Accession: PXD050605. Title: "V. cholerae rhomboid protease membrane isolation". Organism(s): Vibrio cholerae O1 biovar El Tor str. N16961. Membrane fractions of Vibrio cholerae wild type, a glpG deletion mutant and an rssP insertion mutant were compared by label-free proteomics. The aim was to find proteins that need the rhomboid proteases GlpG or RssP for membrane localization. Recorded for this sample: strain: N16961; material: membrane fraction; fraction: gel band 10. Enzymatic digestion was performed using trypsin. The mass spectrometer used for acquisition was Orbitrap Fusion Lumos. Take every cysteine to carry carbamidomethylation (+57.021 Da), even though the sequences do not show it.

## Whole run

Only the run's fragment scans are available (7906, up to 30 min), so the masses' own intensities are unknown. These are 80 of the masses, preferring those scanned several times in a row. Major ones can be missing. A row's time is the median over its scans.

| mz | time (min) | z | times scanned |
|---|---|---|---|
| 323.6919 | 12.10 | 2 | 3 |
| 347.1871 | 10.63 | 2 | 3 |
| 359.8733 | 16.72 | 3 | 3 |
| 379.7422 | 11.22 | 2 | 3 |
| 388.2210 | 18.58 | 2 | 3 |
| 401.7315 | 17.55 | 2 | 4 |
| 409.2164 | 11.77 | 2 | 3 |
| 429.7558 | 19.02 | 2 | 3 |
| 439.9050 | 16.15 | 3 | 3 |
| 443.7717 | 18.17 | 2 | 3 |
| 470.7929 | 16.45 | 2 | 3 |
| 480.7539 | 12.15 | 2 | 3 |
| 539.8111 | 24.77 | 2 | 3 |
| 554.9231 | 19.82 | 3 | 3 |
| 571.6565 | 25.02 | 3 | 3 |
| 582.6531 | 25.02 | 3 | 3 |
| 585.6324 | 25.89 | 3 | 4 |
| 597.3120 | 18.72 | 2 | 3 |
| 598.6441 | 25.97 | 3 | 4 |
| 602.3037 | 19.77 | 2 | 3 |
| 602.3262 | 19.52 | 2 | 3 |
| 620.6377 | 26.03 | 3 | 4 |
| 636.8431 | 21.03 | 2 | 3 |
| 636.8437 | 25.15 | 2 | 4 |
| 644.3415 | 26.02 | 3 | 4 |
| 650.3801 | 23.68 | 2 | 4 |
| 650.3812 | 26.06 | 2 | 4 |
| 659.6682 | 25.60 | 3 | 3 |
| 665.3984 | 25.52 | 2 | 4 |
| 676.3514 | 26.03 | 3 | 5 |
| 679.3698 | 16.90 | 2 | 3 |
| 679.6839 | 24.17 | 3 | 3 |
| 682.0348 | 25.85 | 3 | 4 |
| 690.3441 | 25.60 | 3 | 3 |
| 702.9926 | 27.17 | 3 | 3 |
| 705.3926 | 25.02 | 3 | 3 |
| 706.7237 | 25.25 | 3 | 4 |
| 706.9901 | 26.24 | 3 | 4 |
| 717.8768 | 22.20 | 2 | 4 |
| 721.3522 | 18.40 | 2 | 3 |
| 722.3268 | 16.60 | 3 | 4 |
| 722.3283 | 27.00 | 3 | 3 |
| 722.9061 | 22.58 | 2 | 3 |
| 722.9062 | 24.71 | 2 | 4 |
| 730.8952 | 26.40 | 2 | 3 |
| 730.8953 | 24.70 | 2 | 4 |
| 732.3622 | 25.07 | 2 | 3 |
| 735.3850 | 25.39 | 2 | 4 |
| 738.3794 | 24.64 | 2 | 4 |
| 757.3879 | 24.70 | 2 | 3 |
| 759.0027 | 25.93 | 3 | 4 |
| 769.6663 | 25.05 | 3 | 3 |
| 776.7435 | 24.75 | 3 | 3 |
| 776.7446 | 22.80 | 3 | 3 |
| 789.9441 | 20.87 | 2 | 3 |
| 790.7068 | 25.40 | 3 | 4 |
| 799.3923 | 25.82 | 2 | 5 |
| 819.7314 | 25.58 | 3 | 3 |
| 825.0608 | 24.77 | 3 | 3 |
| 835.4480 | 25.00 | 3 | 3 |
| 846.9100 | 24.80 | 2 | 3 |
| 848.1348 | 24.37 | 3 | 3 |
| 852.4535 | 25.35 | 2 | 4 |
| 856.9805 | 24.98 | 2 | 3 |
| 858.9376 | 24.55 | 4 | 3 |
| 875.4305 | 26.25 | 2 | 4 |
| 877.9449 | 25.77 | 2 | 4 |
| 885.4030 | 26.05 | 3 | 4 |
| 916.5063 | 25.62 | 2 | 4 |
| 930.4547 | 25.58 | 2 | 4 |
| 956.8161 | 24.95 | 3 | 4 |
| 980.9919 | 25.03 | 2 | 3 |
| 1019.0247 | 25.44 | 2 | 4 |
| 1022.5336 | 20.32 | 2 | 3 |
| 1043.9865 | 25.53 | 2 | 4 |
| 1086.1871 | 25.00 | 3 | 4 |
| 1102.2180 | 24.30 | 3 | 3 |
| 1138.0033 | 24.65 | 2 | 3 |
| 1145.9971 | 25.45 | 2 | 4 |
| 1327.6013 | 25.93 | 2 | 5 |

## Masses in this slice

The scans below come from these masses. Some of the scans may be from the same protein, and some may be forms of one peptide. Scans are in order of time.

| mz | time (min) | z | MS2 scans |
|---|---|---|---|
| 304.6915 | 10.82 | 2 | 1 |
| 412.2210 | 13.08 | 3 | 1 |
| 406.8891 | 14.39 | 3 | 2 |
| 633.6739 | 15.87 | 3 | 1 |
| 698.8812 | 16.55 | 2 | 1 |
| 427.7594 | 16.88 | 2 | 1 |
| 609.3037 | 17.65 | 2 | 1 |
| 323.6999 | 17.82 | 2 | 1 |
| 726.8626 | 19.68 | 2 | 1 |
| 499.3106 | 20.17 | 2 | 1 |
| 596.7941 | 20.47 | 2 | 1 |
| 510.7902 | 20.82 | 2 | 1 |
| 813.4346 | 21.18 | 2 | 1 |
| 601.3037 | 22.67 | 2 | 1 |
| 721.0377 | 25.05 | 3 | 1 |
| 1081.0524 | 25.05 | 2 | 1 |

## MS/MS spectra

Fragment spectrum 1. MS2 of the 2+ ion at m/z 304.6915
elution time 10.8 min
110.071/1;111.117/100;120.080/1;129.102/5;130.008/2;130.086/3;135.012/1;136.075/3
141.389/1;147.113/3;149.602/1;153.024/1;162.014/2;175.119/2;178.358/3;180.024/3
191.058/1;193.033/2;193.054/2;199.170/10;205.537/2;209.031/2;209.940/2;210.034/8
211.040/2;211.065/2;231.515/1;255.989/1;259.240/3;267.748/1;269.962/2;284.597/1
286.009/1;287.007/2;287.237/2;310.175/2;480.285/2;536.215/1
Peak identities: nothing assigned
Likeliest peptide: no confident match

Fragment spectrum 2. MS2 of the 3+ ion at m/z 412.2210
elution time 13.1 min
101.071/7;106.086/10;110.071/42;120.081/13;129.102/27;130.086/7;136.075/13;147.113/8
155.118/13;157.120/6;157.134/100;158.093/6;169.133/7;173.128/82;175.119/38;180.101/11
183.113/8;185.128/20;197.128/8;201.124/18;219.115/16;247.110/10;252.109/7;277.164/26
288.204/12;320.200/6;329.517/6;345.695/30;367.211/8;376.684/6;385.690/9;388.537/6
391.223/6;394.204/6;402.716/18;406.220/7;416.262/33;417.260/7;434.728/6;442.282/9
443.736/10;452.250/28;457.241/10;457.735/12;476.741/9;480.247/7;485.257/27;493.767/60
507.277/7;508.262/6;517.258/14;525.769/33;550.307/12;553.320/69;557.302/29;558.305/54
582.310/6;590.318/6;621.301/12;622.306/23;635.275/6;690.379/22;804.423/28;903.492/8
Peak identities: 175.119 (y1); 288.204 (y2); 416.262 (y3); 553.320 (y4); 277.164 (y4^2+); 690.379 (y5); 345.695 (y5^2+); 804.423 (y6); 402.716 (y6^2+); 903.492 (y7); 452.250 (y7^2+); 525.769 (y8^2+); 582.310 (y9^2+); 185.128 (b2); 158.093 (y1-17); 394.204 (y6-17^2+); 443.736 (y7-17^2+); 493.767 (y8-64^2+); 517.258 (y8-17^2+); 550.307 (y9-64^2+); 157.134 (a2); 406.220 (precursor-18^3+); 219.115 (int M[+15.9949]V-28); 247.110 (int M[+15.9949]V); 252.109 (int NH); 101.071 (imm Q); 110.071 (imm H)
Likeliest peptide: ALM[+15.9949]VNHHQLR (prob. 0.99)
Source protein: Transcriptional regulator, DeoR family (VC_A0940, Q9KL10)

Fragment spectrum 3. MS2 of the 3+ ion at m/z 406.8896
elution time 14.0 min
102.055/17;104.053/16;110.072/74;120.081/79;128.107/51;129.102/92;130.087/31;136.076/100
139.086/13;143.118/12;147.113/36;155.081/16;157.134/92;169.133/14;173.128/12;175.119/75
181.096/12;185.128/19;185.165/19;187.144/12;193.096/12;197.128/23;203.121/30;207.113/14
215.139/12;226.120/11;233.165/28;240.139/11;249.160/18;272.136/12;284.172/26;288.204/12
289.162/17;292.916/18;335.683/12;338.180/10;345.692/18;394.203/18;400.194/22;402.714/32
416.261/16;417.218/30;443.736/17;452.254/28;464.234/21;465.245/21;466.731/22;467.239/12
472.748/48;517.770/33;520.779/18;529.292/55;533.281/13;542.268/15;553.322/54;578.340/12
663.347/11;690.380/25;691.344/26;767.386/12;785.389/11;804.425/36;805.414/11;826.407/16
Against scan 2, the neutral mass is about 15.99 Da lighter. The peaks in common include scan 2's y2, y3, y4, y5, y5^2+, y6, y6^2+ and y7^2+. Moved by the same mass, divided by the ion's charge: that scan's y8^2+ to 517.770.
Peak identities: 175.119 (y1); 288.204 (y2); 416.261 (y3); 553.322 (y4); 690.380 (y5); 345.692 (y5^2+); 804.425 (y6); 402.714 (y6^2+); 452.254 (y7^2+); 517.770 (y8^2+); 185.128 (b2); 394.203 (y6-17^2+); 443.736 (y7-17^2+); 785.389 (b7-18); 157.134 (a2); 104.053 (imm M); 110.072 (imm H)
Likeliest peptide: ALMVNHHQLR (prob. 0.99)
Source protein: Transcriptional regulator, DeoR family (VC_A0940, Q9KL10)

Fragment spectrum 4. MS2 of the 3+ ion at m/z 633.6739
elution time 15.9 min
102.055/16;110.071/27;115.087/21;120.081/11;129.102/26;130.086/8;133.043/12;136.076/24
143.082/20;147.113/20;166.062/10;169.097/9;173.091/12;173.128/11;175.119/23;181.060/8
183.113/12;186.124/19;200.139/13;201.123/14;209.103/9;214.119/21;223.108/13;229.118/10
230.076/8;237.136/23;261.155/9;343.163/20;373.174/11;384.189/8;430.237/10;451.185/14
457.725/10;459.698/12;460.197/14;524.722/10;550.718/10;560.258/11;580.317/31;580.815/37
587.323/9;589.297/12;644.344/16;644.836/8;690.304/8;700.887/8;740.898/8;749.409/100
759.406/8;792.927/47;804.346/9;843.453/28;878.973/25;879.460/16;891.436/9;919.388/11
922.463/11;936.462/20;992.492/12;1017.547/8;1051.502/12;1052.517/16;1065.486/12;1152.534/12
Peak identities: 175.119 (y1); 644.344 (y13^2+); 700.887 (y14^2+); 749.409 (y15^2+); 792.927 (y16^2+); 843.453 (y17^2+); 878.973 (y18^2+); 143.082 (b2); 214.119 (b3); 587.323 (y6-17); 759.406 (y8-17); 740.898 (y15-17^2+); 384.189 (b5-18); 115.087 (a2); 186.124 (a3)
Likeliest peptide: AAATSPLGNRPSTAVSAATR (prob. 0.90)
Source protein: Protein-glutamate methylesterase/protein-glutamine glutaminase 1 (cheB1, Q9KQD8)

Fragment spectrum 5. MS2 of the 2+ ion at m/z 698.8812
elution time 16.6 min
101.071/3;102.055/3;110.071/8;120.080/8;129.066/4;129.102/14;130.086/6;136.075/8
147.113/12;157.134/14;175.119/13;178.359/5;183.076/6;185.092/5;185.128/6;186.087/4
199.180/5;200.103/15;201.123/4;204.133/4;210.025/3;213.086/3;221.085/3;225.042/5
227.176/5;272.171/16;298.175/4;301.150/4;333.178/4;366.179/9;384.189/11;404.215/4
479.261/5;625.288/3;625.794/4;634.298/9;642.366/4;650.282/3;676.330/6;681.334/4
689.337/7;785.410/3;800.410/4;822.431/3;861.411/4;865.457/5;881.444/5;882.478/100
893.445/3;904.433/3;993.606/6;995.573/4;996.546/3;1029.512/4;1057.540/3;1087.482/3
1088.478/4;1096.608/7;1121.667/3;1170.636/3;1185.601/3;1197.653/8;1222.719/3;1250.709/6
Peak identities: 175.119 (y1); 882.478 (y9); 1096.608 (y11); 1197.653 (y12); 200.103 (b2); 301.150 (b3); 865.457 (y9-17); 183.076 (b2-17); 384.189 (b4-18); 101.071 (imm Q)
Likeliest peptide: AQTTIPGGVNSPVR (prob. 0.90)
Source protein: Glutamate-1-semialdehyde 2,1-aminomutase (hemL, Q9KU97)

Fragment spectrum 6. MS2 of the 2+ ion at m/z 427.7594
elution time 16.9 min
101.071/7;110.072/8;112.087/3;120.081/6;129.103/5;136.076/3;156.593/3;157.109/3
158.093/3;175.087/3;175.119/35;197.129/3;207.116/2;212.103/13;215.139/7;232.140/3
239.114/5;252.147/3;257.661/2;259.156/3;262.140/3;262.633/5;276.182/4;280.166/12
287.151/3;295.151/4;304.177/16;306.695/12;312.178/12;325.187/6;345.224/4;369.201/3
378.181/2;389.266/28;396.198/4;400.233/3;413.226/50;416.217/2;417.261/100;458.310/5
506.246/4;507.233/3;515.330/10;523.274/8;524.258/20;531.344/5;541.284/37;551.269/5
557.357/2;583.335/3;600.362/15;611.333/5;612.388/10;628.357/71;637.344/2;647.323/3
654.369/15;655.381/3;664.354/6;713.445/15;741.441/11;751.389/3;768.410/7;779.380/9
Peak identities: 175.119 (y1); 458.310 (y4); 515.330 (y5); 612.388 (y6); 306.695 (y6^2+); 157.109 (y1-18); 158.093 (y1-17); 215.139 (a2); 112.087 (imm R-17)
Likeliest peptide: ELPGAVIR (prob. 0.90)
Source protein: Twitching motility protein PilT (VC_0463, Q9KUQ2)
Apparently also in the isolation window: RFLPNLQTHR [z=3] - 304.177 (b2); 312.178 (y2); 413.226 (y3); 417.261 (b3); 541.284 (y4); 628.357 (b5); 654.369 (y5); 741.441 (b6); 768.410 (y6)

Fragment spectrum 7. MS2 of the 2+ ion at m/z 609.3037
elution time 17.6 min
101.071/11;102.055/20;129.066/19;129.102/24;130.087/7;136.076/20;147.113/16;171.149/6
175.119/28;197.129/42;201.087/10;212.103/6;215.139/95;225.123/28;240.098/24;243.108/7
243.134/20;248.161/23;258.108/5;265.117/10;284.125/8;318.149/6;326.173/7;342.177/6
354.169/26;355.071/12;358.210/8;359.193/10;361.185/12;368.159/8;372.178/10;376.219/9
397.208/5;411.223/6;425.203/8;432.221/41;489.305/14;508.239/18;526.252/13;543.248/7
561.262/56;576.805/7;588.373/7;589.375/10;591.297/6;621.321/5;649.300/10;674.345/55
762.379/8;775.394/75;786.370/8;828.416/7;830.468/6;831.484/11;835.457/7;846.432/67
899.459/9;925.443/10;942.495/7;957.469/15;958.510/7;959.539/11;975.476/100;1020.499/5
Peak identities: 175.119 (y1); 361.185 (y3); 432.221 (y4); 561.262 (y5); 674.345 (y6); 775.394 (y7); 846.432 (y8); 975.476 (y9); 243.134 (b2); 372.178 (b3); 543.248 (y5-18); 828.416 (y8-18); 957.469 (y9-18); 225.123 (b2-18); 354.169 (b3-18); 425.203 (b4-18); 526.252 (b5-18); 102.055 (a1); 215.139 (a2); 201.087 (int EA); 258.108 (int AAD)
Likeliest peptide: EIEATLEAADR (prob. 0.99)
Source protein: Glutamate-1-semialdehyde 2,1-aminomutase (hemL, Q9KU97)

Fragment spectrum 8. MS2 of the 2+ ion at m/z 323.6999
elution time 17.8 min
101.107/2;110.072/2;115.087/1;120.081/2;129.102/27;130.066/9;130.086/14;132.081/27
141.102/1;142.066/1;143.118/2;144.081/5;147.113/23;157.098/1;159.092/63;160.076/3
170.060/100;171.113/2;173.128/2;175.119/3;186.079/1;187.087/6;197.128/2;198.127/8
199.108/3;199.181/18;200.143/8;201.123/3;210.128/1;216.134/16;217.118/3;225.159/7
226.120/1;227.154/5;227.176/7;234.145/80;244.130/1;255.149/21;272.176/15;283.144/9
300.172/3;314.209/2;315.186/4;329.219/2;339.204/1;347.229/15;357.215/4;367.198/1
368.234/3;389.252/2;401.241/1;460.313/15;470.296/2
Peak identities: nothing assigned
Likeliest peptide: unknown

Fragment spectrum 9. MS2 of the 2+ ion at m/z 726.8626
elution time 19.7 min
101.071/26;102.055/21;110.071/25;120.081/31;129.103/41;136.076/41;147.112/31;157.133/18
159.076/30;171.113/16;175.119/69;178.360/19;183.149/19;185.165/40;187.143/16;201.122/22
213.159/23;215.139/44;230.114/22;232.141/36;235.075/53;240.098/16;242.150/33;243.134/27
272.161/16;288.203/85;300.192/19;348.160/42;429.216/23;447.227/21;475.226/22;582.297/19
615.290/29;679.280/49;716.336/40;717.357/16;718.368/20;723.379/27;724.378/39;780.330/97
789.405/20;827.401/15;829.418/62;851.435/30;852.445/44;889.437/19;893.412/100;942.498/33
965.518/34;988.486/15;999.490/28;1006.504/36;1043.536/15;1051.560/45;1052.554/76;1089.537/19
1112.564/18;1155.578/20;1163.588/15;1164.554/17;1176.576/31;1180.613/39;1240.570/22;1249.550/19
Peak identities: 175.119 (y1); 232.141 (y2); 475.226 (y5); 679.280 (y7); 780.330 (y8); 893.412 (y9); 1006.504 (y10); 1240.570 (y12); 213.159 (b2); 300.192 (b3); 447.227 (b4); 716.336 (y8-64); 829.418 (y9-64); 942.498 (y10-64); 988.486 (y10-18); 1089.537 (y11-64); 1176.576 (y12-64); 429.216 (b4-18); 185.165 (a2); 348.160 (int LSM[+15.9949])
Likeliest peptide: VLSM[+15.9949]ILTGM[+15.9949]GADGR (prob. 0.99)
Source protein: Protein-glutamate methylesterase/protein-glutamine glutaminase 1 (cheB1, Q9KQD8)
Apparently also in the isolation window: SALQSLQGEFSKR [z=2] - 159.076 (b2); 272.161 (b3); 723.379 (y6); 851.435 (y7); 1051.560 (y9)

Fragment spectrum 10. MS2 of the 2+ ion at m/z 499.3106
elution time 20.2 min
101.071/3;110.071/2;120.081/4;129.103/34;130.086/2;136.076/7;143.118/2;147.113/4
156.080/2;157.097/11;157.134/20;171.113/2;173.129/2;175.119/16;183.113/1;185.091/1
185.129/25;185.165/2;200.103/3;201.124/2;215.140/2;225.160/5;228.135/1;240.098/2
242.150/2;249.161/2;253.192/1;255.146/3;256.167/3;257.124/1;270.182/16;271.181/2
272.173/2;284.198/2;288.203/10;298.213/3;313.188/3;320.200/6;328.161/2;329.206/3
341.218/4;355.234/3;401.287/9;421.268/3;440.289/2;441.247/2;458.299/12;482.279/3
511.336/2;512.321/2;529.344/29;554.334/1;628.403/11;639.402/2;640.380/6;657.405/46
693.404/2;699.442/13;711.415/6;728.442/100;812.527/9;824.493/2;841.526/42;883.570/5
Peak identities: 175.119 (y1); 288.203 (y2); 401.287 (y3); 529.344 (y4); 657.405 (y5); 329.206 (y5^2+); 728.442 (y6); 841.526 (y7); 421.268 (y7^2+); 157.097 (b2); 270.182 (b3); 341.218 (b4); 511.336 (y4-18); 512.321 (y4-17); 640.380 (y5-17); 711.415 (y6-17); 824.493 (y7-17); 129.103 (a2); 157.134 (int IA-28); 185.129 (int IA); 200.103 (int AQ); 242.150 (int QL); 257.124 (int QQ); 284.198 (int VIA); 313.188 (int IAQ); 328.161 (int AQQ); 355.234 (int QLL); 441.247 (int IAQQ); 101.071 (imm Q)
Likeliest peptide: GVIAQQLLR (prob. 0.99)
Source protein: Twitching motility protein PilT (VC_0463, Q9KUQ2)

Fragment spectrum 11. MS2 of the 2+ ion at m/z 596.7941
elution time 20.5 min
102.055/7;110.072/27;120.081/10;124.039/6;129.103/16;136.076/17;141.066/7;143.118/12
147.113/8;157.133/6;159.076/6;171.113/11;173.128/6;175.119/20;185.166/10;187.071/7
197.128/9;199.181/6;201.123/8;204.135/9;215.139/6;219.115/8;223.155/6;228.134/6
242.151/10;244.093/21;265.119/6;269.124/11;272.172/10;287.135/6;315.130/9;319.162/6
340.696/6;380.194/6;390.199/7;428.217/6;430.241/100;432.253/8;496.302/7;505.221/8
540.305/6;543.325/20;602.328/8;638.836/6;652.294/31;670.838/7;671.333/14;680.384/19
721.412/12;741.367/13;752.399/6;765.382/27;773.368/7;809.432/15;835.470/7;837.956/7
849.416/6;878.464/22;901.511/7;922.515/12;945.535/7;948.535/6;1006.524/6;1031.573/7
Peak identities: 147.113 (y1); 204.135 (y2); 319.162 (y3); 390.199 (y4); 505.221 (y5); 652.294 (y6); 765.382 (y7); 878.464 (y8); 1006.524 (y10); 187.071 (b2); 244.093 (b3); 315.130 (b4); 428.217 (b5); 129.103 (y1-18); 159.076 (a2); 287.135 (a4); 120.081 (imm F)
Likeliest peptide: ADGALIFDADGK (prob. 0.99)
Source protein: Glutamate-1-semialdehyde 2,1-aminomutase (hemL, Q9KU97)
Apparently also in the isolation window: AGLGM[+15.9949]M[+15.9949]DGVLEHIPSAR [z=3] - 175.119 (y1); 242.151 (b3); 430.241 (y4); 543.325 (y5); 680.384 (y6); 809.432 (y7); 922.515 (y8)

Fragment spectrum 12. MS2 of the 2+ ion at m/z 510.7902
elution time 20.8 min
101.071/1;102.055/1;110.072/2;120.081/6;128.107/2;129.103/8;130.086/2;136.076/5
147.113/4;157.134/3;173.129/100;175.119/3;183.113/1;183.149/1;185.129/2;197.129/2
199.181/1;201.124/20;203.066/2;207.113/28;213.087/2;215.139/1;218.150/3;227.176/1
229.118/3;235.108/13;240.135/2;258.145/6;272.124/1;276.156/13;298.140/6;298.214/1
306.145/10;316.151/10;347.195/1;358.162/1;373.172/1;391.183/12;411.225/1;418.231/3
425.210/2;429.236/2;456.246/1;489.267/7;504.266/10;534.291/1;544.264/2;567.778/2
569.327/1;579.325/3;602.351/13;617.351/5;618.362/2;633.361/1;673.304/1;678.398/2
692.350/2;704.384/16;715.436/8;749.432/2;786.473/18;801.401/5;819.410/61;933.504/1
Peak identities: 147.113 (y1); 218.150 (y2); 347.195 (y3); 418.231 (y4); 489.267 (y5); 602.351 (y6); 715.436 (y7); 786.473 (y8); 235.108 (b2); 306.145 (b3); 129.103 (y1-18); 130.086 (y1-17); 201.124 (y2-17); 207.113 (a2); 272.124 (int AAE); 298.214 (int AIL); 102.055 (imm E); 120.081 (imm F)
Likeliest peptide: SFAILAAEAK (prob. 0.99)
Source protein: Glutamate-1-semialdehyde 2,1-aminomutase (hemL, Q9KU97)
Apparently also in the isolation window: SLDSLLDEK [z=2] - 276.156 (y2); 316.151 (b3); 391.183 (y3); 504.266 (y4); 617.351 (y5); 704.384 (y6); 819.410 (y7)

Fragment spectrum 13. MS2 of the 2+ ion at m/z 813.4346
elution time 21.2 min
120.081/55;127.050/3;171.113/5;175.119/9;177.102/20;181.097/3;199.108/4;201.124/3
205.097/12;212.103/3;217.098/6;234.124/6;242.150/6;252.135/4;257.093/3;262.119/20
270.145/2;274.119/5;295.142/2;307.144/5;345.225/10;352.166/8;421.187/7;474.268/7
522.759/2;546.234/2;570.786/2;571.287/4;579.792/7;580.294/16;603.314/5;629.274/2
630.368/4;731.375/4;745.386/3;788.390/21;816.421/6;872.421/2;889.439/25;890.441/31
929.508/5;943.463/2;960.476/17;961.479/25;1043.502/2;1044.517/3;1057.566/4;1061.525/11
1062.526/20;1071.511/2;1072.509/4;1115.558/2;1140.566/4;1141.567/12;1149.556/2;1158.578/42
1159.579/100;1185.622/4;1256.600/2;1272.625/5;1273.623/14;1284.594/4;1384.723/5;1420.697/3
Peak identities: 175.119 (y1); 745.386 (y6); 816.421 (y7); 929.508 (y8); 1057.566 (y9); 1185.622 (y10); 1384.723 (y12); 242.150 (b2)
Likeliest peptide: LQAQQQLADVINER (prob. 0.90)
Source protein: Uroporphyrin-III C-methyltransferase, putative (VC_0118, Q9KVM3)

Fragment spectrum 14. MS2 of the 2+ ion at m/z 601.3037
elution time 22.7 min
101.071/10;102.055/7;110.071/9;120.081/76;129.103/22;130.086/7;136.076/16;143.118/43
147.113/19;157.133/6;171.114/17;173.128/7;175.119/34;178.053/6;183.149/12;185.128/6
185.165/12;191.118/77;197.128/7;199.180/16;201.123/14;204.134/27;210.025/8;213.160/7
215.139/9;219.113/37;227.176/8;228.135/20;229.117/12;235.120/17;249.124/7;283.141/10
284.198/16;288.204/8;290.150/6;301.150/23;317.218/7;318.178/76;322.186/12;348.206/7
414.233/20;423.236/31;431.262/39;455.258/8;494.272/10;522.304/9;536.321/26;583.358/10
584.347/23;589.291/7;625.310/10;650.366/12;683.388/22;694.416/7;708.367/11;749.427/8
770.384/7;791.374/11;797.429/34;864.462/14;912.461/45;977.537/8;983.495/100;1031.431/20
Peak identities: 175.119 (y1); 322.186 (y2); 423.236 (y3); 536.321 (y4); 683.388 (y5); 797.429 (y6); 912.461 (y7); 983.495 (y8); 219.113 (b2); 290.150 (b3); 191.118 (a2); 197.128 (int IT-18); 215.139 (int IT); 249.124 (int TF); 120.081 (imm F)
Likeliest peptide: AFADNFITFR (prob. 0.99)
Source protein: Uroporphyrin-III C-methyltransferase, putative (VC_0118, Q9KVM3)

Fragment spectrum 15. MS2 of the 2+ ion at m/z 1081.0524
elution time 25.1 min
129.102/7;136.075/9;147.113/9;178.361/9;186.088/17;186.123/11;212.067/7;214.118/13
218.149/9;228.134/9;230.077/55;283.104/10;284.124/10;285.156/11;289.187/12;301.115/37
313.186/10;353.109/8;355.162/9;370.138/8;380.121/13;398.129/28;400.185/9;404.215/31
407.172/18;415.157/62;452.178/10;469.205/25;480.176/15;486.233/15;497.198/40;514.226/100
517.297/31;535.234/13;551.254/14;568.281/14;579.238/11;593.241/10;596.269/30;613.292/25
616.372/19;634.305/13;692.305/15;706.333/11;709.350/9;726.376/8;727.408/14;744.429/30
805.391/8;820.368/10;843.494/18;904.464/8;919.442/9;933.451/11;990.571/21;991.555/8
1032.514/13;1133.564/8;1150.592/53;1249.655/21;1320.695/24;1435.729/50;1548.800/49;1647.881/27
Peak identities: 147.113 (y1); 218.149 (y2); 289.187 (y3); 404.215 (y4); 517.297 (y5); 616.372 (y6); 744.429 (y7); 843.494 (y8); 990.571 (y9); 1150.592 (y10); 1249.655 (y11); 1320.695 (y12); 1435.729 (y13); 1548.800 (y14); 1647.881 (y15); 230.077 (b2); 301.115 (b3); 415.157 (b4); 514.226 (b5); 613.292 (b6); 726.376 (b7); 129.102 (y1-18); 727.408 (y7-17); 1133.564 (y10-17); 212.067 (b2-18); 283.104 (b3-18); 398.129 (b4-17); 497.198 (b5-17); 596.269 (b6-17); 709.350 (b7-17); 486.233 (a5); 186.088 (int NA); 186.123 (int NV-28); 214.118 (int NV); 228.134 (int VQ); 285.156 (int ANV); 313.186 (int NVV); 407.172 (int VCF); 535.234 (int CFVQ)
Likeliest peptide: DNANVVIDAVCFVQVIDAAK (prob. 0.99)
Source protein: Protein QmcA (VC_0976, Q9KTC6)

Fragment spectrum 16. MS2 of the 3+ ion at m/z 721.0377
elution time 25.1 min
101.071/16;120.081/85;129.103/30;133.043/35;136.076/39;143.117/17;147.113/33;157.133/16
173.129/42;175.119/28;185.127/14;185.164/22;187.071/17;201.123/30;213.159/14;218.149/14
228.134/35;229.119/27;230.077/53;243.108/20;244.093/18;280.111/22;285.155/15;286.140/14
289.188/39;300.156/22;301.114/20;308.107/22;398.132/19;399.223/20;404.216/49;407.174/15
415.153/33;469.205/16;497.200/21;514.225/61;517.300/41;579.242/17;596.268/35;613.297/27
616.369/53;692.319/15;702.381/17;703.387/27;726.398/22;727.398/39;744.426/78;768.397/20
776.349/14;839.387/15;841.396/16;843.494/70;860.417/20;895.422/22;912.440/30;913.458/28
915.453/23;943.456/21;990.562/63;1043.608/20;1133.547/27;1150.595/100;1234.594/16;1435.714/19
Same neutral mass as scan 15, in a different charge state and at about the same time. Recurring here: scan 15's y4, y5, y6, y7, y8, y9, y10 and y13.
Peak identities: 147.113 (y1); 218.149 (y2); 289.188 (y3); 404.216 (y4); 517.300 (y5); 616.369 (y6); 744.426 (y7); 843.494 (y8); 990.562 (y9); 1150.595 (y10); 1435.714 (y13); 230.077 (b2); 301.114 (b3); 415.153 (b4); 514.225 (b5); 613.297 (b6); 841.396 (b8); 912.440 (b9); 129.103 (y1-18); 201.123 (y2-17); 727.398 (y7-17); 398.132 (b4-17); 497.200 (b5-17); 596.268 (b6-17); 895.422 (b9-17); 185.164 (int VI-28); 187.071 (int DA); 213.159 (int VI); 228.134 (int VQ); 229.119 (int ID); 280.111 (int CF-28); 285.155 (int ANV); 286.140 (int DAV); 300.156 (int IDA); 308.107 (int CF); 399.223 (int VIDA); 407.174 (int VCF); 101.071 (imm Q); 120.081 (imm F); 133.043 (imm C(cam))
Likeliest peptide: DNANVVIDAVCFVQVIDAAK (prob. 0.99)
Source protein: Protein QmcA (VC_0976, Q9KTC6)

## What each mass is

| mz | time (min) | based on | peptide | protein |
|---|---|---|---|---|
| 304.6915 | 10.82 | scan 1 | unassigned | - |
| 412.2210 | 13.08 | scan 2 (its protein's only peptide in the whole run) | ALM[+15.9949]VNHHQLR | Transcriptional regulator, DeoR family (Q9KL10) (rests on one peptide) |
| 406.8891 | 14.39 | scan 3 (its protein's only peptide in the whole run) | ALMVNHHQLR | Transcriptional regulator, DeoR family (Q9KL10) (rests on one peptide) |
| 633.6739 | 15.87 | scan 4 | AAATSPLGNRPSTAVSAATR | cheB1 |
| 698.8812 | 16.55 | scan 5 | AQTTIPGGVNSPVR | hemL |
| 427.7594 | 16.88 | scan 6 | ELPGAVIR | Twitching motility protein PilT (Q9KUQ2) |
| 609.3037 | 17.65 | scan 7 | EIEATLEAADR | hemL |
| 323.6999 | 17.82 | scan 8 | unassigned | - |
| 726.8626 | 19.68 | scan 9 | VLSM[+15.9949]ILTGM[+15.9949]GADGR | cheB1 |
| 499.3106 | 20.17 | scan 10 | GVIAQQLLR | Twitching motility protein PilT (Q9KUQ2) |
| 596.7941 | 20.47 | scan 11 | ADGALIFDADGK | hemL |
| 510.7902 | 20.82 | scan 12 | SFAILAAEAK | hemL |
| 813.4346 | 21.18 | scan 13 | LQAQQQLADVINER | Uroporphyrin-III C-methyltransferase, putative (Q9KVM3) |
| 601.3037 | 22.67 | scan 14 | AFADNFITFR | Uroporphyrin-III C-methyltransferase, putative (Q9KVM3) |
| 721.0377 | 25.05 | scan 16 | DNANVVIDAVCFVQVIDAAK | Protein QmcA (Q9KTC6) |
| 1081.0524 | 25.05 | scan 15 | DNANVVIDAVCFVQVIDAAK | Protein QmcA (Q9KTC6) |

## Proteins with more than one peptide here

- Scans 4 and 9: 2 peptides of Protein-glutamate methylesterase/protein-glutamine glutaminase 1 (cheB1, Q9KQD8). These scans cover residues 161-180 and 308-321 of its 377 residues.
- Scans 5, 7, 11 and 12: 4 peptides of Glutamate-1-semialdehyde 2,1-aminomutase (hemL, Q9KU97). These scans cover residues 11-24, 39-50 and 411-431 of its 432 residues.
- Scans 6 and 10: 2 peptides of Twitching motility protein PilT (VC_0463, Q9KUQ2). These scans cover residues 88-95 and 260-268 of its 368 residues.
- Scans 13 and 14: 2 peptides of Uroporphyrin-III C-methyltransferase, putative (VC_0118, Q9KVM3). These scans cover residues 277-286 and 372-385 of its 399 residues.